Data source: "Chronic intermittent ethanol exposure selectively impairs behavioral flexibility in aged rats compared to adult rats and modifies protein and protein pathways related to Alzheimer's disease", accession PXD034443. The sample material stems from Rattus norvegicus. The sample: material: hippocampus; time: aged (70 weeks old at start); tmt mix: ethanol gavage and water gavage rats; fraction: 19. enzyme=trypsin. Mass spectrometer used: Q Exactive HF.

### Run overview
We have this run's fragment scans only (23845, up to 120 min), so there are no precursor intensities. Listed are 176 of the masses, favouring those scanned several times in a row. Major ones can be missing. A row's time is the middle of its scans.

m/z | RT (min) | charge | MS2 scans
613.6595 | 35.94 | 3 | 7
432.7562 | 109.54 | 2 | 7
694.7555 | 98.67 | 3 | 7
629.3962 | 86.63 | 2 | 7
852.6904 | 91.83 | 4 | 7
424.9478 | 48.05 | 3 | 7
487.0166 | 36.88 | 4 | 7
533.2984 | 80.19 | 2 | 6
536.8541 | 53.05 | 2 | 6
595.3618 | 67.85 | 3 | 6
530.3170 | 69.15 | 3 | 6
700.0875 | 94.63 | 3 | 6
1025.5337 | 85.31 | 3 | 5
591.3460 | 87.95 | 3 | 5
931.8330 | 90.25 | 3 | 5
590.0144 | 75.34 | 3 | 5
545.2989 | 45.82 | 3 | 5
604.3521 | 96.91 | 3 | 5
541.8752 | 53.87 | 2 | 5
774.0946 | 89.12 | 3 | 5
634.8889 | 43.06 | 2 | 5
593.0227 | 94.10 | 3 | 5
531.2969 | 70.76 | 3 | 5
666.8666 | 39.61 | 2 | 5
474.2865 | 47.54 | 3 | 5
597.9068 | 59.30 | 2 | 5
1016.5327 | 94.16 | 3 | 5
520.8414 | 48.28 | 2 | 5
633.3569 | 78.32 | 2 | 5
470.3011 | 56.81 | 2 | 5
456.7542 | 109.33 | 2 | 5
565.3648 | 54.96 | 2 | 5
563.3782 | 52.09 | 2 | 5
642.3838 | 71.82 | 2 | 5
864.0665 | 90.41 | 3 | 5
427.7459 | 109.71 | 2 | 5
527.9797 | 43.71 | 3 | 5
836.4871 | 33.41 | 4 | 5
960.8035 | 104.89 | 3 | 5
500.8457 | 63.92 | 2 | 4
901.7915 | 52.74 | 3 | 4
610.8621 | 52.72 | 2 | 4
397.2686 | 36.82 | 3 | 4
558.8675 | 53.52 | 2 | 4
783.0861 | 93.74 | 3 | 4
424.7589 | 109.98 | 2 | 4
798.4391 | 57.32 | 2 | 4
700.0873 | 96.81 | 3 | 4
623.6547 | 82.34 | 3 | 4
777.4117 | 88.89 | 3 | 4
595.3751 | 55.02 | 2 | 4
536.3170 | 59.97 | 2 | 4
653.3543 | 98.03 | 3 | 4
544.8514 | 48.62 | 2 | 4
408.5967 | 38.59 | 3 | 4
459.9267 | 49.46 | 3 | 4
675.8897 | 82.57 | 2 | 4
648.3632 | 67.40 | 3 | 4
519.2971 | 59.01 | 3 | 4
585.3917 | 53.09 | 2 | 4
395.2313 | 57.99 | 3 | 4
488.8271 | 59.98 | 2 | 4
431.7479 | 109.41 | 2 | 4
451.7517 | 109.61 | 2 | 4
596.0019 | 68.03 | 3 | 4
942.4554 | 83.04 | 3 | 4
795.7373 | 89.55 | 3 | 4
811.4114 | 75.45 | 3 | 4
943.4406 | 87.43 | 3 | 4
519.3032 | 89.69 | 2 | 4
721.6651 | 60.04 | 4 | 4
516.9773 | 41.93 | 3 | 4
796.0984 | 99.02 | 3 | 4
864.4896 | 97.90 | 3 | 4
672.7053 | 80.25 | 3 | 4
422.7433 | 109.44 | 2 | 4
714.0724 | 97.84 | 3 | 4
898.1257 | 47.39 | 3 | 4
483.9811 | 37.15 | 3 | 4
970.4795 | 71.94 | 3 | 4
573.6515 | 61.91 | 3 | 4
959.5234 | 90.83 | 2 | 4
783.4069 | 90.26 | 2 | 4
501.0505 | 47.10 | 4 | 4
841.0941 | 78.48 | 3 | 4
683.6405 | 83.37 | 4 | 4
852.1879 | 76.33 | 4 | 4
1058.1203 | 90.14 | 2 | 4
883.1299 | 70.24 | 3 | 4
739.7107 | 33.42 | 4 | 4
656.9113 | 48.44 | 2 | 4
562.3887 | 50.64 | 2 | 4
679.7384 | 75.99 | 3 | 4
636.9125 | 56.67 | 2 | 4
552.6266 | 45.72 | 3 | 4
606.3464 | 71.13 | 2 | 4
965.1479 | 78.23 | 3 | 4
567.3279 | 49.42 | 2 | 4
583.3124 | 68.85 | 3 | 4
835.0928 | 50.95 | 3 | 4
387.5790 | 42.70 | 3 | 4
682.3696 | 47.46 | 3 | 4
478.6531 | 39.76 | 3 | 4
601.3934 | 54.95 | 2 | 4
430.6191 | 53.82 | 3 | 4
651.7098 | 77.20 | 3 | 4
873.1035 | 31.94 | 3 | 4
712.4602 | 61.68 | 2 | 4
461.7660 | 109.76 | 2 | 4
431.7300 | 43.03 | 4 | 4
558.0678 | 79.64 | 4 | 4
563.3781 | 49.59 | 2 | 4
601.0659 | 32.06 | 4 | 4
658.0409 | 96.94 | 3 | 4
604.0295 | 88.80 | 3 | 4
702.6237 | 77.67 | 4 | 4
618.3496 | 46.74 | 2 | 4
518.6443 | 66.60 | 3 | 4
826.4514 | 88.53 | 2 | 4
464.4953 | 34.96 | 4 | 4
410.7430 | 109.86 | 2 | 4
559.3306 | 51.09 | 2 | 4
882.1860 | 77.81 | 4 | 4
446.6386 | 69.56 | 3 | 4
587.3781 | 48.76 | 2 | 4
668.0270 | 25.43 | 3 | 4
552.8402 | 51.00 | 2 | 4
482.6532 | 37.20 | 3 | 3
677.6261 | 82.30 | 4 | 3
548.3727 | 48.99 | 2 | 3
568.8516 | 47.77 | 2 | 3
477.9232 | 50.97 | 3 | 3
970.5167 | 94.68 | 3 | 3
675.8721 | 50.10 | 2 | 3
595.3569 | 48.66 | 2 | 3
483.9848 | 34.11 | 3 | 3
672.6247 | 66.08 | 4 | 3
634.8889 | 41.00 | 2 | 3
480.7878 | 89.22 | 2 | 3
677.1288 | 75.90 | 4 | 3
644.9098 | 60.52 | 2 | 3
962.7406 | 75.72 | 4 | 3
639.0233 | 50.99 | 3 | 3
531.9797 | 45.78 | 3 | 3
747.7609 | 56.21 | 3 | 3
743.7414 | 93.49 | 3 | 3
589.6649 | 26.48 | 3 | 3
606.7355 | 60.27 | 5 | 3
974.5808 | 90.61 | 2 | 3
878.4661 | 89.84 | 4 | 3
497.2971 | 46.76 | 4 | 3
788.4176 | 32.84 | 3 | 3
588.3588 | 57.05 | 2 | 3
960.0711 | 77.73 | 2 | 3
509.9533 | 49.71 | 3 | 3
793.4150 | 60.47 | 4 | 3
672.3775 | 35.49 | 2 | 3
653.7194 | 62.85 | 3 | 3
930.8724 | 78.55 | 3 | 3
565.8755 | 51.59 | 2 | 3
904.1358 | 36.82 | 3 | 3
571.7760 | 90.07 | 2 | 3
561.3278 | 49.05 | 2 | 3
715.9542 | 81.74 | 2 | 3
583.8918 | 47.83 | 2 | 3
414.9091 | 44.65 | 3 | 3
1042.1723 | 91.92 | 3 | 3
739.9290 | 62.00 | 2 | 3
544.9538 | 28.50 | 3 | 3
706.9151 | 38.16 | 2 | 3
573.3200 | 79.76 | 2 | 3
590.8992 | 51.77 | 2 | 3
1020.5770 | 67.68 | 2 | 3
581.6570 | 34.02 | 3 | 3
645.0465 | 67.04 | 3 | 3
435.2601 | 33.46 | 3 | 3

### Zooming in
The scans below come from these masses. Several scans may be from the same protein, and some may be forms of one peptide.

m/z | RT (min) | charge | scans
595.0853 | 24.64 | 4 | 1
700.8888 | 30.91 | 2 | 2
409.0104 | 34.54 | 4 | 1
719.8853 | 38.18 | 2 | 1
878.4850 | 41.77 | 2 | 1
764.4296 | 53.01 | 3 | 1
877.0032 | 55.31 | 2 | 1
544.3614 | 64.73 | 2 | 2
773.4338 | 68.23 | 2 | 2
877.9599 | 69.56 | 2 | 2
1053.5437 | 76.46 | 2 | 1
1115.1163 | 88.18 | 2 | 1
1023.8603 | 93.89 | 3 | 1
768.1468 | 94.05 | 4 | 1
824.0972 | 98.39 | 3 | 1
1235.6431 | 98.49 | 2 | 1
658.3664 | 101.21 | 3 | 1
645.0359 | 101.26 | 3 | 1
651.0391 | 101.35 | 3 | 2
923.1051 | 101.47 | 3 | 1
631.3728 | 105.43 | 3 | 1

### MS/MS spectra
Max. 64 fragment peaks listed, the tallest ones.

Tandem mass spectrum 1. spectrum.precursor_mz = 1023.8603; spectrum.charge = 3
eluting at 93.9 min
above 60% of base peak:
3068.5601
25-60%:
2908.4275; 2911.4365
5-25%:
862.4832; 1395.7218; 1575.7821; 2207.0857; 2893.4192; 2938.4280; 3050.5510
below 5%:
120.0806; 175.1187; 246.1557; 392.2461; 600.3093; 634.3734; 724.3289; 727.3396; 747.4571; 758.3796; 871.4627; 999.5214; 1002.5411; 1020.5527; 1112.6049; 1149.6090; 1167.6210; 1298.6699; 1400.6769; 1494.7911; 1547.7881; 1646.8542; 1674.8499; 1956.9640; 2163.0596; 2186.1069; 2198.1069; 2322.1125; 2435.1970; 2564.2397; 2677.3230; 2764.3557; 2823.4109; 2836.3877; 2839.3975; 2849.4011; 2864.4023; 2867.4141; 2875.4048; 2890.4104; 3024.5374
Possible peptides:
* (tmtpro)-SIELDGTFVGTEVPGELGALGTGPAEAR with a sodium ion in place of a proton (+21.982 Da); the site is not settled - 90%
Identified fragments: y15 (1395.7218) | b12 (1575.7821) | b5 (862.4832) | y2 (246.1557) | b13 (1674.8499) | y12 (1112.6049) | y11 (999.5214) | y8 (758.3796) | b7 (1020.5527) | y1 (175.1187) | a13 (1646.8542) | b3 (634.3734) | a12 (1547.7881) | y16 (1494.7911) | immonium F (120.0806) | b7-18 (1002.5411) | b1 (392.2461) | b8-18 (1149.6090) | y9 (871.4627) | b8 (1167.6210) | b4 (747.4571) | y6 (600.3093) | y14 (1298.6699)

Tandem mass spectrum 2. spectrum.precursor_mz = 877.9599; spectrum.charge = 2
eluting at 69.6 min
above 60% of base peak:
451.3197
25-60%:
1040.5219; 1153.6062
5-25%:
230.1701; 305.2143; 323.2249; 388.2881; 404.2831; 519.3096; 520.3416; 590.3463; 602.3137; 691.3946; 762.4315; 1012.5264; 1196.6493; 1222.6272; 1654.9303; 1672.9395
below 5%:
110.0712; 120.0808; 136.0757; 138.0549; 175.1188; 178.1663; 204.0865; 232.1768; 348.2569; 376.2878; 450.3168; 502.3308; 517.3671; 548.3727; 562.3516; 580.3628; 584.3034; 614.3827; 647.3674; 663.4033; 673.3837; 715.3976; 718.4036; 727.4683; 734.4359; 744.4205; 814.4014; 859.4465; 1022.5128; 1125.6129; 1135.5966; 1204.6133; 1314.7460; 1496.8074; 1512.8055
Possible peptides:
* (tmtpro)-VDATADYIC(triox)K(tmtpro) - 90%
Identified fragments: y1 (451.3197) | b8 (1153.6062) | b7 (1040.5219) | y2 (602.3137) | b2 (519.3096) | b1 (404.2831) | whole tag (305.2143) | b4 (691.3946) | b3 (590.3463) | b5 (762.4315) | a7 (1012.5264) | a1 (376.2878) | y2-18 (584.3034) | a8 (1125.6129) | immonium Y (136.0757) | b8-18 (1135.5966) | y3 (715.3976) | b7-18 (1022.5128) | b5-18 (744.4205) | b6-18 (859.4465) | b4-18 (673.3837) | a5 (734.4359) | a4 (663.4033) | a3 (562.3516)

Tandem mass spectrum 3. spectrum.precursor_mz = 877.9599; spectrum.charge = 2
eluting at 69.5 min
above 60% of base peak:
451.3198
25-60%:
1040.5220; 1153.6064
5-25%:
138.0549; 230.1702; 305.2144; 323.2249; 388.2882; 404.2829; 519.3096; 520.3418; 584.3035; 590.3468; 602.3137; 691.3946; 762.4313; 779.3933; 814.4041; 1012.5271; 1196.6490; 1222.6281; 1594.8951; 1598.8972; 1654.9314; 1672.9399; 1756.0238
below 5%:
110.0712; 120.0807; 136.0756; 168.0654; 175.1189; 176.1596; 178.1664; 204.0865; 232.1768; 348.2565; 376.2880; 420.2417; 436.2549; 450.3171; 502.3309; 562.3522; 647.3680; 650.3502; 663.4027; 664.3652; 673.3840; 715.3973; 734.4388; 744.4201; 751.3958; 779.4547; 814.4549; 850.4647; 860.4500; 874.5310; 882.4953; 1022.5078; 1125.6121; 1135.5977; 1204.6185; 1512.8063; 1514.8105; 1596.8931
Same precursor as scan 2 and at about the same time. Shared peaks include that scan's b3, b4, b5, b7, b8, y1, y2 and y3.
Possible peptides:
* (tmtpro)-VDATADYIC(triox)K(tmtpro) - 90%
Identified fragments: y1 (451.3198) | b8 (1153.6064) | b7 (1040.5220) | y2 (602.3137) | b2 (519.3096) | whole tag (305.2144) | b1 (404.2829) | b4 (691.3946) | b3 (590.3468) | a7 (1012.5271) | b5 (762.4313) | y2-18 (584.3035) | a8 (1125.6121) | a1 (376.2880) | b8-18 (1135.5977) | immonium Y (136.0756) | y3 (715.3973) | b5-18 (744.4201) | a3 (562.3522) | b7-18 (1022.5078) | b4-18 (673.3840) | a4 (663.4027) | a5 (734.4388) | y4-18 (860.4500)

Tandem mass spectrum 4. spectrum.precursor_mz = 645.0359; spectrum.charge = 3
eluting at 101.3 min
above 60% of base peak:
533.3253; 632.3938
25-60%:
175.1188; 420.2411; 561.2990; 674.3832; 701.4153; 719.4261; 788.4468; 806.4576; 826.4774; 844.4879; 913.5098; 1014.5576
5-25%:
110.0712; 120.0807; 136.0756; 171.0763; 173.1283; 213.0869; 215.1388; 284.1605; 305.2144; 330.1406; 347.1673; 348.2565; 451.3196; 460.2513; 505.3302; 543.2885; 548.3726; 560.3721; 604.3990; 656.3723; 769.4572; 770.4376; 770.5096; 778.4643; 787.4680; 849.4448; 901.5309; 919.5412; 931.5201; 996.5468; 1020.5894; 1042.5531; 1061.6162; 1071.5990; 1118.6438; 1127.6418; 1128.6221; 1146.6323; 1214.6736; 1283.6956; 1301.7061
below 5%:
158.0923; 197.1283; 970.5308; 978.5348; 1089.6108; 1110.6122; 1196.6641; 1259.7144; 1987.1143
Possible peptides:
* (tmtpro)-DLVSSLTS(-h2o)GLLTIGDR - 85%
Identified fragments: b2 (533.3253) | b3 (632.3938) | b5-18 (788.4468) | b5 (806.4576) | b4 (719.4261) | b4-18 (701.4153) | y6 (674.3832) | y9 (913.5098) | y8 (844.4879) | y5 (561.2990) | b1 (420.2411) | y10 (1014.5576) | y1 (175.1188) | y8-18 (826.4774) | y10-18 (996.5468) | y6-18 (656.3723) | y13 (1301.7061) | b9-18 (1128.6221) | a8 (1061.6162) | y11 (1127.6418) | b9 (1146.6323) | y12 (1214.6736) | y4 (460.2513) | y7-17 (770.4376) | y3 (347.1673) | b8-18 (1071.5990) | y7 (787.4680) | b6-18 (901.5309) | b6 (919.5412) | y5-18 (543.2885) | a3 (604.3990) | y7-18 (769.4572) | y13-18 (1283.6956) | a2 (505.3302) | a5 (778.4643) | a9 (1118.6438) | b7 (1020.5894) | y3-17 (330.1406) | int TS(-h2o) (171.0763) | int LT (215.1388) | int LTS(-h2o) (284.1605) | whole tag (305.2144) | b10 (1259.7144) | b8 (1089.6108) | y11-17 (1110.6122) | y12-18 (1196.6641) | int LT-18 (197.1283) | y1-17 (158.0923)

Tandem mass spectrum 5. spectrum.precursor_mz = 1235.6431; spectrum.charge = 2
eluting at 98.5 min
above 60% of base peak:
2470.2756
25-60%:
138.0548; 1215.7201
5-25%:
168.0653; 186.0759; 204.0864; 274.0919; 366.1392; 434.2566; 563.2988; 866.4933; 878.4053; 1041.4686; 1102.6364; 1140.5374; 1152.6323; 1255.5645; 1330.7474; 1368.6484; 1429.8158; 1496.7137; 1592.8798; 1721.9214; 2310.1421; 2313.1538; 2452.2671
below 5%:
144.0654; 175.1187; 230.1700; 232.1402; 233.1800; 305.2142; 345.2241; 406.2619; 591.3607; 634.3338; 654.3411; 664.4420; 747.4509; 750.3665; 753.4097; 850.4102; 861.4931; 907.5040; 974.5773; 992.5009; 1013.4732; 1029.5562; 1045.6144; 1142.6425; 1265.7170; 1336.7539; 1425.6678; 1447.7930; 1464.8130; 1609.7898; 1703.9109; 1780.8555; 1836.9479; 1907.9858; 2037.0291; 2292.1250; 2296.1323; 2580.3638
Possible peptides:
* (tmtpro)-EEADEYVDIGALNGVFVLGR - 99%
Identified fragments: precursor (2470.2756) | y12 (1215.7201) | b8 (1255.5645) | y11 (1102.6364) | b11 (1496.7137) | y16 (1721.9214) | y13 (1330.7474) | b5 (878.4053) | b6 (1041.4686) | b7 (1140.5374) | b1 (434.2566) | b2 (563.2988) | y15 (1592.8798) | y14 (1429.8158) | b9 (1368.6484) | y18 (1907.9858) | y8 (861.4931) | y17 (1836.9479) | b10 (1425.6678) | y7 (747.4509) | y19 (2037.0291) | b14 (1780.8555) | b3 (634.3338) | y9 (974.5773) | y1 (175.1187) | y5 (591.3607) | y10 (1045.6144) | a6 (1013.4732) | whole tag (305.2142) | y16-18 (1703.9109) | y3 (345.2241) | y2 (232.1402) | a5 (850.4102) | a1 (406.2619) | b12 (1609.7898)

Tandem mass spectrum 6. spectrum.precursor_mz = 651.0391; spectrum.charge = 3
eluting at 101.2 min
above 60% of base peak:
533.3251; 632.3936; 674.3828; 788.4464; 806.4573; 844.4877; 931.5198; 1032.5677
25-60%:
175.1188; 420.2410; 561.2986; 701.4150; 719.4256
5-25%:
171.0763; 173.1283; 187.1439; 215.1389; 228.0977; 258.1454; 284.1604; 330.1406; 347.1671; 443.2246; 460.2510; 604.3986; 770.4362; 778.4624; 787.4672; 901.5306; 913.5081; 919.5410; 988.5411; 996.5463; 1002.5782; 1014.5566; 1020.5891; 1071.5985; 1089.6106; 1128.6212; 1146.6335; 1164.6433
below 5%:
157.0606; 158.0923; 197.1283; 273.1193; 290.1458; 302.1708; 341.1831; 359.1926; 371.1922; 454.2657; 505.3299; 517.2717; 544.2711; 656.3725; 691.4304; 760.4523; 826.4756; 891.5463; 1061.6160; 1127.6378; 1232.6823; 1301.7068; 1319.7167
Relative to scan 4, this peptide measures about 18.01 Da heavier. Shared peaks include scan 4's b7, y1, y3, y4, y5, y6, y7 and y8. Shifted by that mass: that scan's b9 to 1164.6433, y9 to 931.5198, y10 to 1032.5677, y12 to 1232.6823, y13 to 1319.7167.
Possible peptides:
* (tmtpro)-DLVSSLTSGLLTIGDR - 99%
Identified fragments: b2 (533.3251) | b5-18 (788.4464) | b3 (632.3936) | y9 (931.5198) | y10 (1032.5677) | b5 (806.4573) | y8 (844.4877) | y6 (674.3828) | y5 (561.2986) | b4-18 (701.4150) | b4 (719.4256) | y1 (175.1188) | b1 (420.2410) | y7-17 (770.4362) | b9-18 (1146.6335) | b7 (1020.5891) | b6-18 (901.5306) | b6 (919.5410) | y4 (460.2510) | y3 (347.1671) | y7 (787.4672) | b9 (1164.6433) | b7-18 (1002.5782) | y11-17 (1128.6212) | a5 (778.4624) | a3 (604.3986) | y3-17 (330.1406) | y9-18 (913.5081) | y10-18 (1014.5566) | int LT (215.1389) | int SLT-18 (284.1604) | int SGL (258.1454) | int LT-28 (187.1439) | y4-17 (443.2246) | b8-18 (1089.6106) | a6 (891.5463) | int LT-18 (197.1283) | a2 (505.3299) | y1-17 (158.0923) | y13 (1319.7167) | y8-18 (826.4756) | y2 (290.1458) | y6-18 (656.3725) | y13-18 (1301.7068) | a4 (691.4304) | y11-18 (1127.6378) | y12 (1232.6823) | int SLT (302.1708) | y5-17 (544.2711) | y2-17 (273.1193) | int LTSG (359.1926)

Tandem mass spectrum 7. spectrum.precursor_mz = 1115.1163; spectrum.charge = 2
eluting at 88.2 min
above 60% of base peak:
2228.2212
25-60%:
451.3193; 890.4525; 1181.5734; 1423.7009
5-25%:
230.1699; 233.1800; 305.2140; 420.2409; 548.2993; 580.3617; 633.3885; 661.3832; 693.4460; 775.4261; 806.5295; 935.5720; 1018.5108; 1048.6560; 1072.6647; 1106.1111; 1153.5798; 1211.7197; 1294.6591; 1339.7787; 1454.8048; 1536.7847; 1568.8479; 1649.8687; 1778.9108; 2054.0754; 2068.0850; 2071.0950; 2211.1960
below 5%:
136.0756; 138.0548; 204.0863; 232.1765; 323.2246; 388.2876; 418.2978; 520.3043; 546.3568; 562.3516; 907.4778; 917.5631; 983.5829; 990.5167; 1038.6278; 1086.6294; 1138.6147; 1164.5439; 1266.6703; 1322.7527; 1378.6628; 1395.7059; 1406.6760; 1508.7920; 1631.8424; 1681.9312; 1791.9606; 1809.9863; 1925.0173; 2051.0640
Possible peptides:
* (tmtpro)-DQLNDQYLELLEK(tmtpro) - 99%
Identified fragments: b5 (890.4525) | b7 (1181.5734) | b9 (1423.7009) | y1 (451.3193) | b6 (1018.5108) | b1 (420.2409) | y3 (693.4460) | y2 (580.3617) | y4 (806.5295) | b8 (1294.6591) | b10 (1536.7847) | y5 (935.5720) | b2 (548.2993) | b3 (661.3832) | y6 (1048.6560) | y8 (1339.7787) | b4 (775.4261) | whole tag (305.2140) | b11 (1649.8687) | y7 (1211.7197) | b12 (1778.9108) | precursor-18^2+ (1106.1111) | y10 (1568.8479) | a7 (1153.5798) | a3 (633.3885) | y9 (1454.8048) | y8-17 (1322.7527) | a6 (990.5167) | y12 (1809.9863) | y5-18 (917.5631) | b9-17 (1406.6760) | y11 (1681.9312) | a2 (520.3043) | immonium Y (136.0756) | a9 (1395.7059) | y2-18 (562.3516) | a10 (1508.7920) | b7-17 (1164.5439) | a8 (1266.6703)

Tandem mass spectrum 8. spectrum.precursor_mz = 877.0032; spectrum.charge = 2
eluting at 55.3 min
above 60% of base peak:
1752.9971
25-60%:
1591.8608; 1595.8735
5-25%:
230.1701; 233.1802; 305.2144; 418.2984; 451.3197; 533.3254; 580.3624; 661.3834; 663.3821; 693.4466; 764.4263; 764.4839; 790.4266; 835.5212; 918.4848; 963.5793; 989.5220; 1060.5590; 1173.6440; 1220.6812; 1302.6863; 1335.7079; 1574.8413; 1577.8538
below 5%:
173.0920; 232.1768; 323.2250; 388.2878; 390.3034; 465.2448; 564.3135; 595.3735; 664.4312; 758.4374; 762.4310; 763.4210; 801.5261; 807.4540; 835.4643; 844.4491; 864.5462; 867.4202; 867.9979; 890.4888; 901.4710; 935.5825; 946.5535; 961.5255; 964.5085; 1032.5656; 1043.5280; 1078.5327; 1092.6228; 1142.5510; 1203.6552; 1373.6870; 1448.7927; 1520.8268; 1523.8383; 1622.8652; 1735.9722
Possible peptides:
* (tmtpro)-LDQEQAALEK(tmtpro) - 99%
Identified fragments: precursor (1752.9971) | b7 (1060.5590) | y1 (451.3197) | b2 (533.3254) | b6 (989.5220) | b5 (918.4848) | y4 (764.4839) | b4 (790.4266) | y3 (693.4466) | y2 (580.3624) | b9 (1302.6863) | b8 (1173.6440) | b1 (418.2984) | y5 (835.5212) | y8 (1220.6812) | whole tag (305.2144) | b3 (661.3834) | y6 (963.5793) | y9 (1335.7079) | y7 (1092.6228) | a1 (390.3034) | precursor-18^2+ (867.9979) | y8-17 (1203.6552) | a5 (890.4888) | a4 (762.4310) | y6-17 (946.5535) | a6 (961.5255) | b7-17 (1043.5280) | a7 (1032.5656)

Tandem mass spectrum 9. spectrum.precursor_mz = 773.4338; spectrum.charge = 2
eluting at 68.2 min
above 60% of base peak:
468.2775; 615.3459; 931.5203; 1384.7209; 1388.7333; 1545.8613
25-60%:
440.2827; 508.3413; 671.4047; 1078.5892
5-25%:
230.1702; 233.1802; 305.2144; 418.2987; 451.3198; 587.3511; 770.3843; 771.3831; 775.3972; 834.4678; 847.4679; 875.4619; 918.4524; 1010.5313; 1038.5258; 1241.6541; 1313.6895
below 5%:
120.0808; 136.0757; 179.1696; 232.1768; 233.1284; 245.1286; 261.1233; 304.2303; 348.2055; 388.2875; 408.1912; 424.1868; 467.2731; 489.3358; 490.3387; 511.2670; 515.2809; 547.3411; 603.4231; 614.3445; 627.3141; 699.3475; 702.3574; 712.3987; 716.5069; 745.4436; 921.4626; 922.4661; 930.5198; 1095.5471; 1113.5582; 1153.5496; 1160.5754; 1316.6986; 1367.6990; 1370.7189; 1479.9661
Possible peptides:
* (tmtpro)-YFPYYGK(tmtpro) - 99%
Identified fragments: y5 (931.5203) | b1 (468.2775) | b2 (615.3459) | precursor (1545.8613) | y6 (1078.5892) | y2 (508.3413) | y3 (671.4047) | a1 (440.2827) | whole tag (305.2144) | a2 (587.3511) | b4 (875.4619) | y1 (451.3198) | y4 (834.4678) | b5 (1038.5258) | a4 (847.4679) | a5 (1010.5313) | b6 (1095.5471) | int PY (261.1233) | int PY-28 (233.1284) | immonium Y (136.0757) | b3 (712.3987) | int FP (245.1286) | int FPY (408.1912) | int PYY (424.1868) | immonium F (120.0808)

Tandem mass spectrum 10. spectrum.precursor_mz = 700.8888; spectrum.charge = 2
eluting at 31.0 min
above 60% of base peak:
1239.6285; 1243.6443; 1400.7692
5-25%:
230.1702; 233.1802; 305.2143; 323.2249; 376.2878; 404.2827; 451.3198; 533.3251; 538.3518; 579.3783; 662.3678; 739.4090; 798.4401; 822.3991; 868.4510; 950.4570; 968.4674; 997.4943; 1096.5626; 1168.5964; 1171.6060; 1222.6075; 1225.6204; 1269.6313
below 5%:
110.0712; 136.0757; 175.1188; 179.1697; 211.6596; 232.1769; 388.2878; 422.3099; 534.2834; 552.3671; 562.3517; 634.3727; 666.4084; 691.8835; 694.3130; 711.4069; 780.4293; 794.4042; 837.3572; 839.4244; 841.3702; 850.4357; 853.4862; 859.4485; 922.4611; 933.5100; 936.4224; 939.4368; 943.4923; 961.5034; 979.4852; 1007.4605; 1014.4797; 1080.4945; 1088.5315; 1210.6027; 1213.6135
Possible peptides: not identified

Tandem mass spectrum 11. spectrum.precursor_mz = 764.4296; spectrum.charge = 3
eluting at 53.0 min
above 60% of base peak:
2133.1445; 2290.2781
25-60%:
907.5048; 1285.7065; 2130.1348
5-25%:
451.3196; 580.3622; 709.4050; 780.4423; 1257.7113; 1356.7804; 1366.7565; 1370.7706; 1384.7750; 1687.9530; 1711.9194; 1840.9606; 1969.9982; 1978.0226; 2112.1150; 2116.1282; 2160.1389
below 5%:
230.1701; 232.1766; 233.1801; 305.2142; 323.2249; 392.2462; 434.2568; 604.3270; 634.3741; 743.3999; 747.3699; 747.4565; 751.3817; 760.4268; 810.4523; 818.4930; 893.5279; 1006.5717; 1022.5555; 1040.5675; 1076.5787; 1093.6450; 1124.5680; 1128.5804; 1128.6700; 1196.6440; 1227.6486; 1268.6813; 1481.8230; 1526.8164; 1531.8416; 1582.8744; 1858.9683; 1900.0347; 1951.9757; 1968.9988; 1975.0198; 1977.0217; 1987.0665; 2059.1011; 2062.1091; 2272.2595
Possible peptides:
* (tmtpro)-SPDRPLSVEVPTEEK(tmtpro) - 99%
Identified fragments: b9 (1285.7065) | y5 (907.5048) | b10 (1384.7750) | b10-18 (1366.7565) | a10 (1356.7804) | y1 (451.3196) | y2 (580.3622) | y12 (1687.9530) | y3 (709.4050) | a9 (1257.7113) | b13 (1711.9194) | b14 (1840.9606) | y4 (810.4523) | b3 (604.3270) | b1 (392.2462) | whole tag (305.2142) | y14 (1900.0347) | b4 (760.4268) | b7-17 (1040.5675) | b4-17 (743.3999) | y6 (1006.5717) | b12 (1582.8744) | y11 (1531.8416) | b9-17 (1268.6813) | b11 (1481.8230)

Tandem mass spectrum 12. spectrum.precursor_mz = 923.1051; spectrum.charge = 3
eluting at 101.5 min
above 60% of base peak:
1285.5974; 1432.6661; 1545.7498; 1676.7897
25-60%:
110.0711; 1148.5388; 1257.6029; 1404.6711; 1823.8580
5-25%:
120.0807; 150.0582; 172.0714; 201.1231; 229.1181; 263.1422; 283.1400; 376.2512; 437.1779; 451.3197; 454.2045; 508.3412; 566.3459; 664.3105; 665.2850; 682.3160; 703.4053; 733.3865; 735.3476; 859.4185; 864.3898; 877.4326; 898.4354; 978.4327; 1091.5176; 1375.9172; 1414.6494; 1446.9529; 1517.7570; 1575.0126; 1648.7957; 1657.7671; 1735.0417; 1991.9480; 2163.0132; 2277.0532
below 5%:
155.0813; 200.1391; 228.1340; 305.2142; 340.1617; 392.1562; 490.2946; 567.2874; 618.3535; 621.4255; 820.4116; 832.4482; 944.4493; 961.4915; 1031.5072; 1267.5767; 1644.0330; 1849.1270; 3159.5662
Possible peptides:
* (tmtpro)-DEDAENLGHFIMFPANGNIDLM - 99%
Identified fragments: b11 (1545.7498) | b10 (1432.6661) | b12 (1676.7897) | b9 (1285.5974) | b13 (1823.8580) | b8 (1148.5388) | immonium H (110.0711) | a9 (1257.6029) | a10 (1404.6711) | b7 (1091.5176) | b6 (978.4327) | a11 (1517.7570) | immonium F (120.0807) | int ID-28 (201.1231) | b17 (2163.0132) | a12 (1648.7957) | b5 (864.3898) | b3 (664.3105) | b15 (1991.9480) | int PANGN (454.2045) | b4 (735.3476) | int PAN (283.1400) | b10-18 (1414.6494) | b18 (2277.0532) | int NG (172.0714) | y1 (150.0582) | int ID (229.1181) | y2 (263.1422) | int PANGNI (567.2874) | int PANG (340.1617) | int NL (228.1340) | b9-18 (1267.5767) | int NL-28 (200.1391) | whole tag (305.2142) | y9 (944.4493)

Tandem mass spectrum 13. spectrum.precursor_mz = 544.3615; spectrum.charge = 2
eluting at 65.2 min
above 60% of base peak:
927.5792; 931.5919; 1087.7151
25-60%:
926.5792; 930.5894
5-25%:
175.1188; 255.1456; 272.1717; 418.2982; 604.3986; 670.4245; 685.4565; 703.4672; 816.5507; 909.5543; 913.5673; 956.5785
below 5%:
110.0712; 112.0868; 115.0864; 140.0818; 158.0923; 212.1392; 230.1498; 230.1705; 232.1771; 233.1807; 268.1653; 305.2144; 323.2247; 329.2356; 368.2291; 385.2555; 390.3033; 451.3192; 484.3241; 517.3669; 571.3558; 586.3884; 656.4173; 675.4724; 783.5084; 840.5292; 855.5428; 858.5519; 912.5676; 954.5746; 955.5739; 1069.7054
Possible peptides:
* (tmtpro)-IVSVLPR - 99%
Identified fragments: precursor (1087.7151) | y2-17 (255.1456) | b4 (703.4672) | b3 (604.3986) | b5 (816.5507) | y2 (272.1717) | b1 (418.2982) | y6 (670.4245) | y1 (175.1188) | b4-18 (685.4565) | b2 (517.3669) | b3-18 (586.3884) | a1 (390.3033) | y5 (571.3558) | whole tag (305.2144) | a4 (675.4724) | y3-17 (368.2291) | immonium R-17 (112.0868) | y3 (385.2555) | y1-17 (158.0923) | y4 (484.3241)

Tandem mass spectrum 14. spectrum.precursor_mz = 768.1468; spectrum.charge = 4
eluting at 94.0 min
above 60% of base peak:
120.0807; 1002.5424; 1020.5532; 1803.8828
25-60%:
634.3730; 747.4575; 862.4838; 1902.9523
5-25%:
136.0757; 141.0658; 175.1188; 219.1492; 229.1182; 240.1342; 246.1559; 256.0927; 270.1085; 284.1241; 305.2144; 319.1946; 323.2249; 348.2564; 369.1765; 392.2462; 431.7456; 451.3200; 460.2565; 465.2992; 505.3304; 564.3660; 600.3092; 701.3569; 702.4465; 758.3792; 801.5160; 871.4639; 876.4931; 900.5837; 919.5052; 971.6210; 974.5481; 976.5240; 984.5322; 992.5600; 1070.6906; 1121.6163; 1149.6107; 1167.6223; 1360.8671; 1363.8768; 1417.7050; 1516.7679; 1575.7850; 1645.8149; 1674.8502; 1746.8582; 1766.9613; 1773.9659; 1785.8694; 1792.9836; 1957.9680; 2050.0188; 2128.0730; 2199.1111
Same neutral mass as scan 1, at another charge and at about the same time. The peaks in common include scan 1's b8, b12, b13, y1, y2, y6, y8 and y9.
Possible peptides:
* (tmtpro)-SIELDGTFVGTEVPGELGALGTGPAEAR with a sodium ion in place of a proton (+21.982 Da); the site is not settled - 90%
Identified fragments: b7-18 (1002.5424) | immonium F (120.0807) | b7 (1020.5532) | y19 (1803.8828) | b3 (634.3730) | b4 (747.4575) | b5 (862.4838) | y20 (1902.9523) | b6 (919.5052) | b8 (1167.6223) | b8-18 (1149.6107) | y8 (758.3792) | b16 (1957.9680) | b2 (505.3304) | y19-18 (1785.8694) | b18 (2128.0730) | b13 (1674.8502) | y18 (1746.8582) | y21 (2050.0188) | y6 (600.3092) | whole tag (305.2144) | int PGE (284.1241) | b19 (2199.1111) | y1 (175.1188) | int LD (229.1182) | y2 (246.1559) | y17 (1645.8149) | b12 (1575.7850) | int PAEA (369.1765) | y7 (701.3569) | y9 (871.4639) | b1 (392.2462) | a7 (992.5600)

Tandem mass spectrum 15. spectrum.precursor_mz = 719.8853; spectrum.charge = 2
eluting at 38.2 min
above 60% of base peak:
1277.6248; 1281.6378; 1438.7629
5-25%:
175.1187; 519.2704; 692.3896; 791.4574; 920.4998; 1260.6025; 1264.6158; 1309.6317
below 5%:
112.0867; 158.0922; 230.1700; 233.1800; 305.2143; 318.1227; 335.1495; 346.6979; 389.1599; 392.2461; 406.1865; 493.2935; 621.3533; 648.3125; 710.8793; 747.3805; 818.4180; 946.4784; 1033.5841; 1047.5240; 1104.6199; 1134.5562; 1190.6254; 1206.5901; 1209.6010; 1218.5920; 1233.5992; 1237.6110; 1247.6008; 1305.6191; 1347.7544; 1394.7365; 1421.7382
Possible peptides:
* (tmtpro)-STQAVELAC(cam)R - 99%
Identified fragments: precursor (1438.7629) | b6 (920.4998) | b4 (692.3896) | y4 (519.2704) | b5 (791.4574) | y1 (175.1187) | y9 (1047.5240) | y2-17 (318.1227) | y7 (818.4180) | b3 (621.3533) | b1 (392.2461) | y8 (946.4784) | b7 (1033.5841) | b8 (1104.6199) | y3-17 (389.1599) | y5 (648.3125) | whole tag (305.2143) | y3 (406.1865) | precursor-18^2+ (710.8793) | y6 (747.3805) | y2 (335.1495) | b2 (493.2935) | y1-17 (158.0922) | immonium R-17 (112.0867)

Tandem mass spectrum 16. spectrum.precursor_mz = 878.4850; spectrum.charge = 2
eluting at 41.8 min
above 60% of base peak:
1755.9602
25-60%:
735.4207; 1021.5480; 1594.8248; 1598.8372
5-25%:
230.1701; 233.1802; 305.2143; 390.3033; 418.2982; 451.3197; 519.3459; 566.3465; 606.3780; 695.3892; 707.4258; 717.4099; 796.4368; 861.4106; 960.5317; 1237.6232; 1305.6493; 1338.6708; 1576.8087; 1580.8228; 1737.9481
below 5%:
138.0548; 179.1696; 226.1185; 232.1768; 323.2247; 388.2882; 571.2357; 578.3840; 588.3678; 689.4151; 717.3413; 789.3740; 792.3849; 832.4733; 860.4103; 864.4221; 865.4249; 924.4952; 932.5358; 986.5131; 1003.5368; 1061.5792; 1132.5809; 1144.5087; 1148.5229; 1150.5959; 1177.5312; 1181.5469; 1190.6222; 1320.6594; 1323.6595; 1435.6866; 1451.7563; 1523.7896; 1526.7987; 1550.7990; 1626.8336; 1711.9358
Possible peptides:
* (tmtpro)-LTSEPQTEDK(tmtpro) - 99%
Identified fragments: precursor (1755.9602) | y6 (1021.5480) | b4 (735.4207) | y1 (451.3197) | b1 (418.2982) | y9 (1338.6708) | b9 (1305.6493) | y4 (796.4368) | whole tag (305.2143) | a4 (707.4258) | b2 (519.3459) | y2 (566.3465) | b3 (606.3780) | y8 (1237.6232) | a1 (390.3033) | b6 (960.5317) | y3 (695.3892) | b4-18 (717.4099) | b8 (1190.6222) | y7 (1150.5959) | b7 (1061.5792) | y6-18 (1003.5368) | y7-18 (1132.5809) | int PQTED (571.2357) | b3-18 (588.3678) | b5 (832.4733) | a6 (932.5358) | y5 (924.4952) | int PQ (226.1185) | y9-18 (1320.6594) | a3 (578.3840)

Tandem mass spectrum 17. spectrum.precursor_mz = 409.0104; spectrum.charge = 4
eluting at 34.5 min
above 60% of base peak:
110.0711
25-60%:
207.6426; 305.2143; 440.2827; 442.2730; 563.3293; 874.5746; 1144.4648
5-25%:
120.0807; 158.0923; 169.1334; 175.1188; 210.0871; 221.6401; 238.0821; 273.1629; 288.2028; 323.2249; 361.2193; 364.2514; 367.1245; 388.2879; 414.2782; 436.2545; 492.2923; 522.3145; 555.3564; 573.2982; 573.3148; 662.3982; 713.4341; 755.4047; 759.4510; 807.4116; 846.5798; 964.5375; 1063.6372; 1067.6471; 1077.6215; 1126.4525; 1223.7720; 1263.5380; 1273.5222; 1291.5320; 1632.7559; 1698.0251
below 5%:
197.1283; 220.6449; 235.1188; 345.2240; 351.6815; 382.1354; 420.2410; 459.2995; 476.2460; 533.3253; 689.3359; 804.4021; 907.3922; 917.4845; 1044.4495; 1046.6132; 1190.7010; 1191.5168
Possible peptides:
* (tmtpro)-HK(tmtpro)PVAFAVR - 99%
Identified fragments: immonium H (110.0711) | b1 (442.2730) | whole tag (305.2143) | b2 (874.5746) | y5 (563.3293) | b1^2+ (221.6401) | immonium F (120.0807) | y1 (175.1188) | y7 (759.4510) | y6 (662.3982) | a1 (414.2782) | y4 (492.2923) | a2 (846.5798) | y1-17 (158.0923) | y3 (345.2240)

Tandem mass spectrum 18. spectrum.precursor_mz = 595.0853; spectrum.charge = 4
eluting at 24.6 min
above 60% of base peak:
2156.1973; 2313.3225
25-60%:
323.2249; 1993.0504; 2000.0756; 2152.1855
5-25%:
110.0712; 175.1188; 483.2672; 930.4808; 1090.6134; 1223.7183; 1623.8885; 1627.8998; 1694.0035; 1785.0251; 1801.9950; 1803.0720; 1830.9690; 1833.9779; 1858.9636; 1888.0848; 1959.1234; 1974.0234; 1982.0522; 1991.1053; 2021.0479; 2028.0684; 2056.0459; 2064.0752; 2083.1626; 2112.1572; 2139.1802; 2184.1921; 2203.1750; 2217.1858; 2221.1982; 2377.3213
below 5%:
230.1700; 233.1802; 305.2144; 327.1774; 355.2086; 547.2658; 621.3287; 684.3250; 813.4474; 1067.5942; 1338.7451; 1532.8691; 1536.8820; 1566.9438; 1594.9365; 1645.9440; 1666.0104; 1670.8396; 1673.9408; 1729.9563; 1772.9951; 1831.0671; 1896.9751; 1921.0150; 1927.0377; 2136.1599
Possible peptides: unidentified

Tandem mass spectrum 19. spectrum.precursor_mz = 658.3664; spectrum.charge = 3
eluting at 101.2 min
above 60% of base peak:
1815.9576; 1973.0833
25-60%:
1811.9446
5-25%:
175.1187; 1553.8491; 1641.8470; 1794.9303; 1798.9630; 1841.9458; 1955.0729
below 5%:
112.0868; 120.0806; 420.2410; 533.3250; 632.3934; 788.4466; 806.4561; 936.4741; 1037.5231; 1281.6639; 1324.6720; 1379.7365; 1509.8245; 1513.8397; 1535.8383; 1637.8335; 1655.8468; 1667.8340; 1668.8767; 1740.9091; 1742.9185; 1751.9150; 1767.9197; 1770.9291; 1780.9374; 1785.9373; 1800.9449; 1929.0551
Possible peptides: unassigned

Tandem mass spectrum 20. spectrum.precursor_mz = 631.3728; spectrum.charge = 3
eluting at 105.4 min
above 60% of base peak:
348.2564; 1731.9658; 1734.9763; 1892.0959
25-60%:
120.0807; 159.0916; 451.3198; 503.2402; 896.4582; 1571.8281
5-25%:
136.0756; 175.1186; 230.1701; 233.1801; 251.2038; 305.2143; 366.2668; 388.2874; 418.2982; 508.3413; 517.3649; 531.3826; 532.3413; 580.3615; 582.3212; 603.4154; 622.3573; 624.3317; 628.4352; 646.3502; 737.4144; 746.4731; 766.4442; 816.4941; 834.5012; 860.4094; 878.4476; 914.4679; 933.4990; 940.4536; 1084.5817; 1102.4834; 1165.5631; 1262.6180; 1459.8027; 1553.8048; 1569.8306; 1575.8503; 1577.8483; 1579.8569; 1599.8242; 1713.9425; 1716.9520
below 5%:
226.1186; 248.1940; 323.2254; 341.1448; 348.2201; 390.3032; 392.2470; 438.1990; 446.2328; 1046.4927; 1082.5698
Possible peptides:
* (tmtpro)-SVETLLDLIMK(tmtpro) and a sodium ion in place of a proton (+21.982 Da), position not fixed by the fragments - 40%
Identified fragments: precursor (1892.0959) | y1 (451.3198) | whole tag (305.2143) | b7 (1084.5817) | b1 (392.2470)

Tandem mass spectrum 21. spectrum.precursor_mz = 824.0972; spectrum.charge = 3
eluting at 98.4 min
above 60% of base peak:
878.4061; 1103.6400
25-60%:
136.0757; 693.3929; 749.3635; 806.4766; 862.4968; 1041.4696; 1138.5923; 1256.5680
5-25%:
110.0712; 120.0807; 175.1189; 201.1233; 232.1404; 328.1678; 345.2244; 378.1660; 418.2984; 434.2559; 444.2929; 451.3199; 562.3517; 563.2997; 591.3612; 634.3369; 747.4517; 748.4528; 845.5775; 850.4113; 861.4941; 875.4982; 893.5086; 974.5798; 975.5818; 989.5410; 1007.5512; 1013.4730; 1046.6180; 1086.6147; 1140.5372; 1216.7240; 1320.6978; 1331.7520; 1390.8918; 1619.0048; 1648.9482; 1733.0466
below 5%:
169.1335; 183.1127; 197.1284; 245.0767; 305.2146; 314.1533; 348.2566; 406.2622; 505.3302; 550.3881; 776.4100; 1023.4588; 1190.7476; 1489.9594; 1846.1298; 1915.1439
The same neutral mass as scan 5, at another charge and at about the same time. Shared peaks include scan 5's b7, y1, y2, y3, y5, y7, y8 and y9.
Possible peptides:
* (tmtpro)-EEADEYVDIGALNGVFVLGR - 99%
Identified fragments: b5 (878.4061) | immonium Y (136.0757) | b6 (1041.4696) | b4 (749.3635) | immonium F (120.0807) | b7 (1140.5372) | y8 (861.4941) | b3 (634.3369) | y5 (591.3612) | y7 (747.4517) | b2 (563.2997) | y3 (345.2244) | int YVD (378.1660) | b1 (434.2559) | a6 (1013.4730) | y2 (232.1404) | a5 (850.4113) | y1 (175.1189) | y9 (974.5798) | y4 (444.2929) | whole tag (305.2146) | int DE (245.0767) | a1 (406.2622) | b6-18 (1023.4588)

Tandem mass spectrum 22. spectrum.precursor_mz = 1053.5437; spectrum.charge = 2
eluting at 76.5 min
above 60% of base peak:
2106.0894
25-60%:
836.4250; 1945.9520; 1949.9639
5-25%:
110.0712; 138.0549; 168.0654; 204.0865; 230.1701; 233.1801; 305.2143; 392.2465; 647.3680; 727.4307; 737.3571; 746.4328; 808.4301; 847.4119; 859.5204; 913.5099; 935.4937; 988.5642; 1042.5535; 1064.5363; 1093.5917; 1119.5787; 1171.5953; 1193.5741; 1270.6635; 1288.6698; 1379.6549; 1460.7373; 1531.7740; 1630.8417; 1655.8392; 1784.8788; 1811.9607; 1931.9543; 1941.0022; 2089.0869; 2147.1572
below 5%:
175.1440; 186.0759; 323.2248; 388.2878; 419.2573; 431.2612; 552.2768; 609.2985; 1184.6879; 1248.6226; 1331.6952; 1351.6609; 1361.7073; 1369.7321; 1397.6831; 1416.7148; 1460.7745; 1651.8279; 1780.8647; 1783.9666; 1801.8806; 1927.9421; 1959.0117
Possible peptides:
* (tmtpro)-SC(cam)GQVVEEWK(tmtpro)EF - 99%
Identified fragments: precursor (2106.0894) | b5 (836.4250) | b4 (737.3571) | b8 (1193.5741) | b6 (935.4937) | b7 (1064.5363) | y4 (913.5099) | b10 (1811.9607) | b11 (1941.0022) | y3 (727.4307) | y6 (1171.5953) | y7 (1270.6635) | whole tag (305.2143) | y5 (1042.5535) | b1 (392.2465) | b9 (1379.6549) | a5 (808.4301) | y8 (1369.7321) | b3 (609.2985) | b2 (552.2768) | a9 (1351.6609) | a10 (1783.9666)

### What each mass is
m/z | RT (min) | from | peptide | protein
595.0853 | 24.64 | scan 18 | not assigned | -
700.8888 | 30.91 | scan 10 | not assigned | -
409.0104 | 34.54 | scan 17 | (tmtpro)-HK(tmtpro)PVAFAVR | Cacnb3
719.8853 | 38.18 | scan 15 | (tmtpro)-STQAVELAC(cam)R | Atxn10
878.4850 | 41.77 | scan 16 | (tmtpro)-LTSEPQTEDK(tmtpro) | Atxn10
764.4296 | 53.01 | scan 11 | (tmtpro)-SPDRPLSVEVPTEEK(tmtpro) | Psd3
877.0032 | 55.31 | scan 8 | (tmtpro)-LDQEQAALEK(tmtpro) | Ccdc93
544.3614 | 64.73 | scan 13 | (tmtpro)-IVSVLPR | Ccdc93
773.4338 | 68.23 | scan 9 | (tmtpro)-YFPYYGK(tmtpro) | Atp1b2 (or a close relative)
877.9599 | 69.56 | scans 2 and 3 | (tmtpro)-VDATADYIC(triox)K(tmtpro) | Acly
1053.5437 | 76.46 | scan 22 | (tmtpro)-SC(cam)GQVVEEWK(tmtpro)EF | Atp1b2
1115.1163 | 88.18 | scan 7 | (tmtpro)-DQLNDQYLELLEK(tmtpro) | Ccdc93
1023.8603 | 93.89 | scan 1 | (tmtpro)-SIELDGTFVGTEVPGELGALGTGPAEAR with a sodium ion in place of a proton (+21.982 Da); the site is not settled | Slc8a2
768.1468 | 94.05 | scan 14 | (tmtpro)-SIELDGTFVGTEVPGELGALGTGPAEAR with a sodium ion in place of a proton (+21.982 Da) (unlocalised) | Slc8a2
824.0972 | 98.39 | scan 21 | (tmtpro)-EEADEYVDIGALNGVFVLGR | Acly
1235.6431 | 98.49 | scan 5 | (tmtpro)-EEADEYVDIGALNGVFVLGR | Acly
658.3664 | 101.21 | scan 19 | not assigned | -
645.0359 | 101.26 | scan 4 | (tmtpro)-DLVSSLTS(-h2o)GLLTIGDR | Acly
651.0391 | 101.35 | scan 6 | (tmtpro)-DLVSSLTSGLLTIGDR | Acly
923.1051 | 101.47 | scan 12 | (tmtpro)-DEDAENLGHFIMFPANGNIDLM | Atp1b2
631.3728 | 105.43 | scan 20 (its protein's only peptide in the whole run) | (tmtpro)-SVETLLDLIMK(tmtpro) + a sodium ion in place of a proton (+21.982 Da) (site open) (only a guess) | Rab27b, if the peptide is right (rests on one peptide)

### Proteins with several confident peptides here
- Scans 2, 3, 4, 5, 6 and 21: 3 peptides of ATP-citrate synthase (Acly, P16638). These scans cover residues 221-230, 918-933 and 1045-1064 of its 1100 residues.
- Scans 7, 8 and 13: 3 peptides of Coiled-coil domain-containing protein 93 (Ccdc93, Q5BJT7). These scans cover residues 90-96, 364-373 and 587-599 of its 629 residues.
- Scans 9, 12 and 22: 3 peptides of Sodium/potassium-transporting ATPase subunit beta-2 (Atp1b2, P13638). These scans cover residues 9-20 and 205-233 of its 290 residues. 1 of the peptides could also come from a close relative.
- Scans 15 and 16: 2 peptides of Ataxin-10 (Atxn10, Q9ER24). These scans cover residues 57-66 and 289-298 of its 475 residues.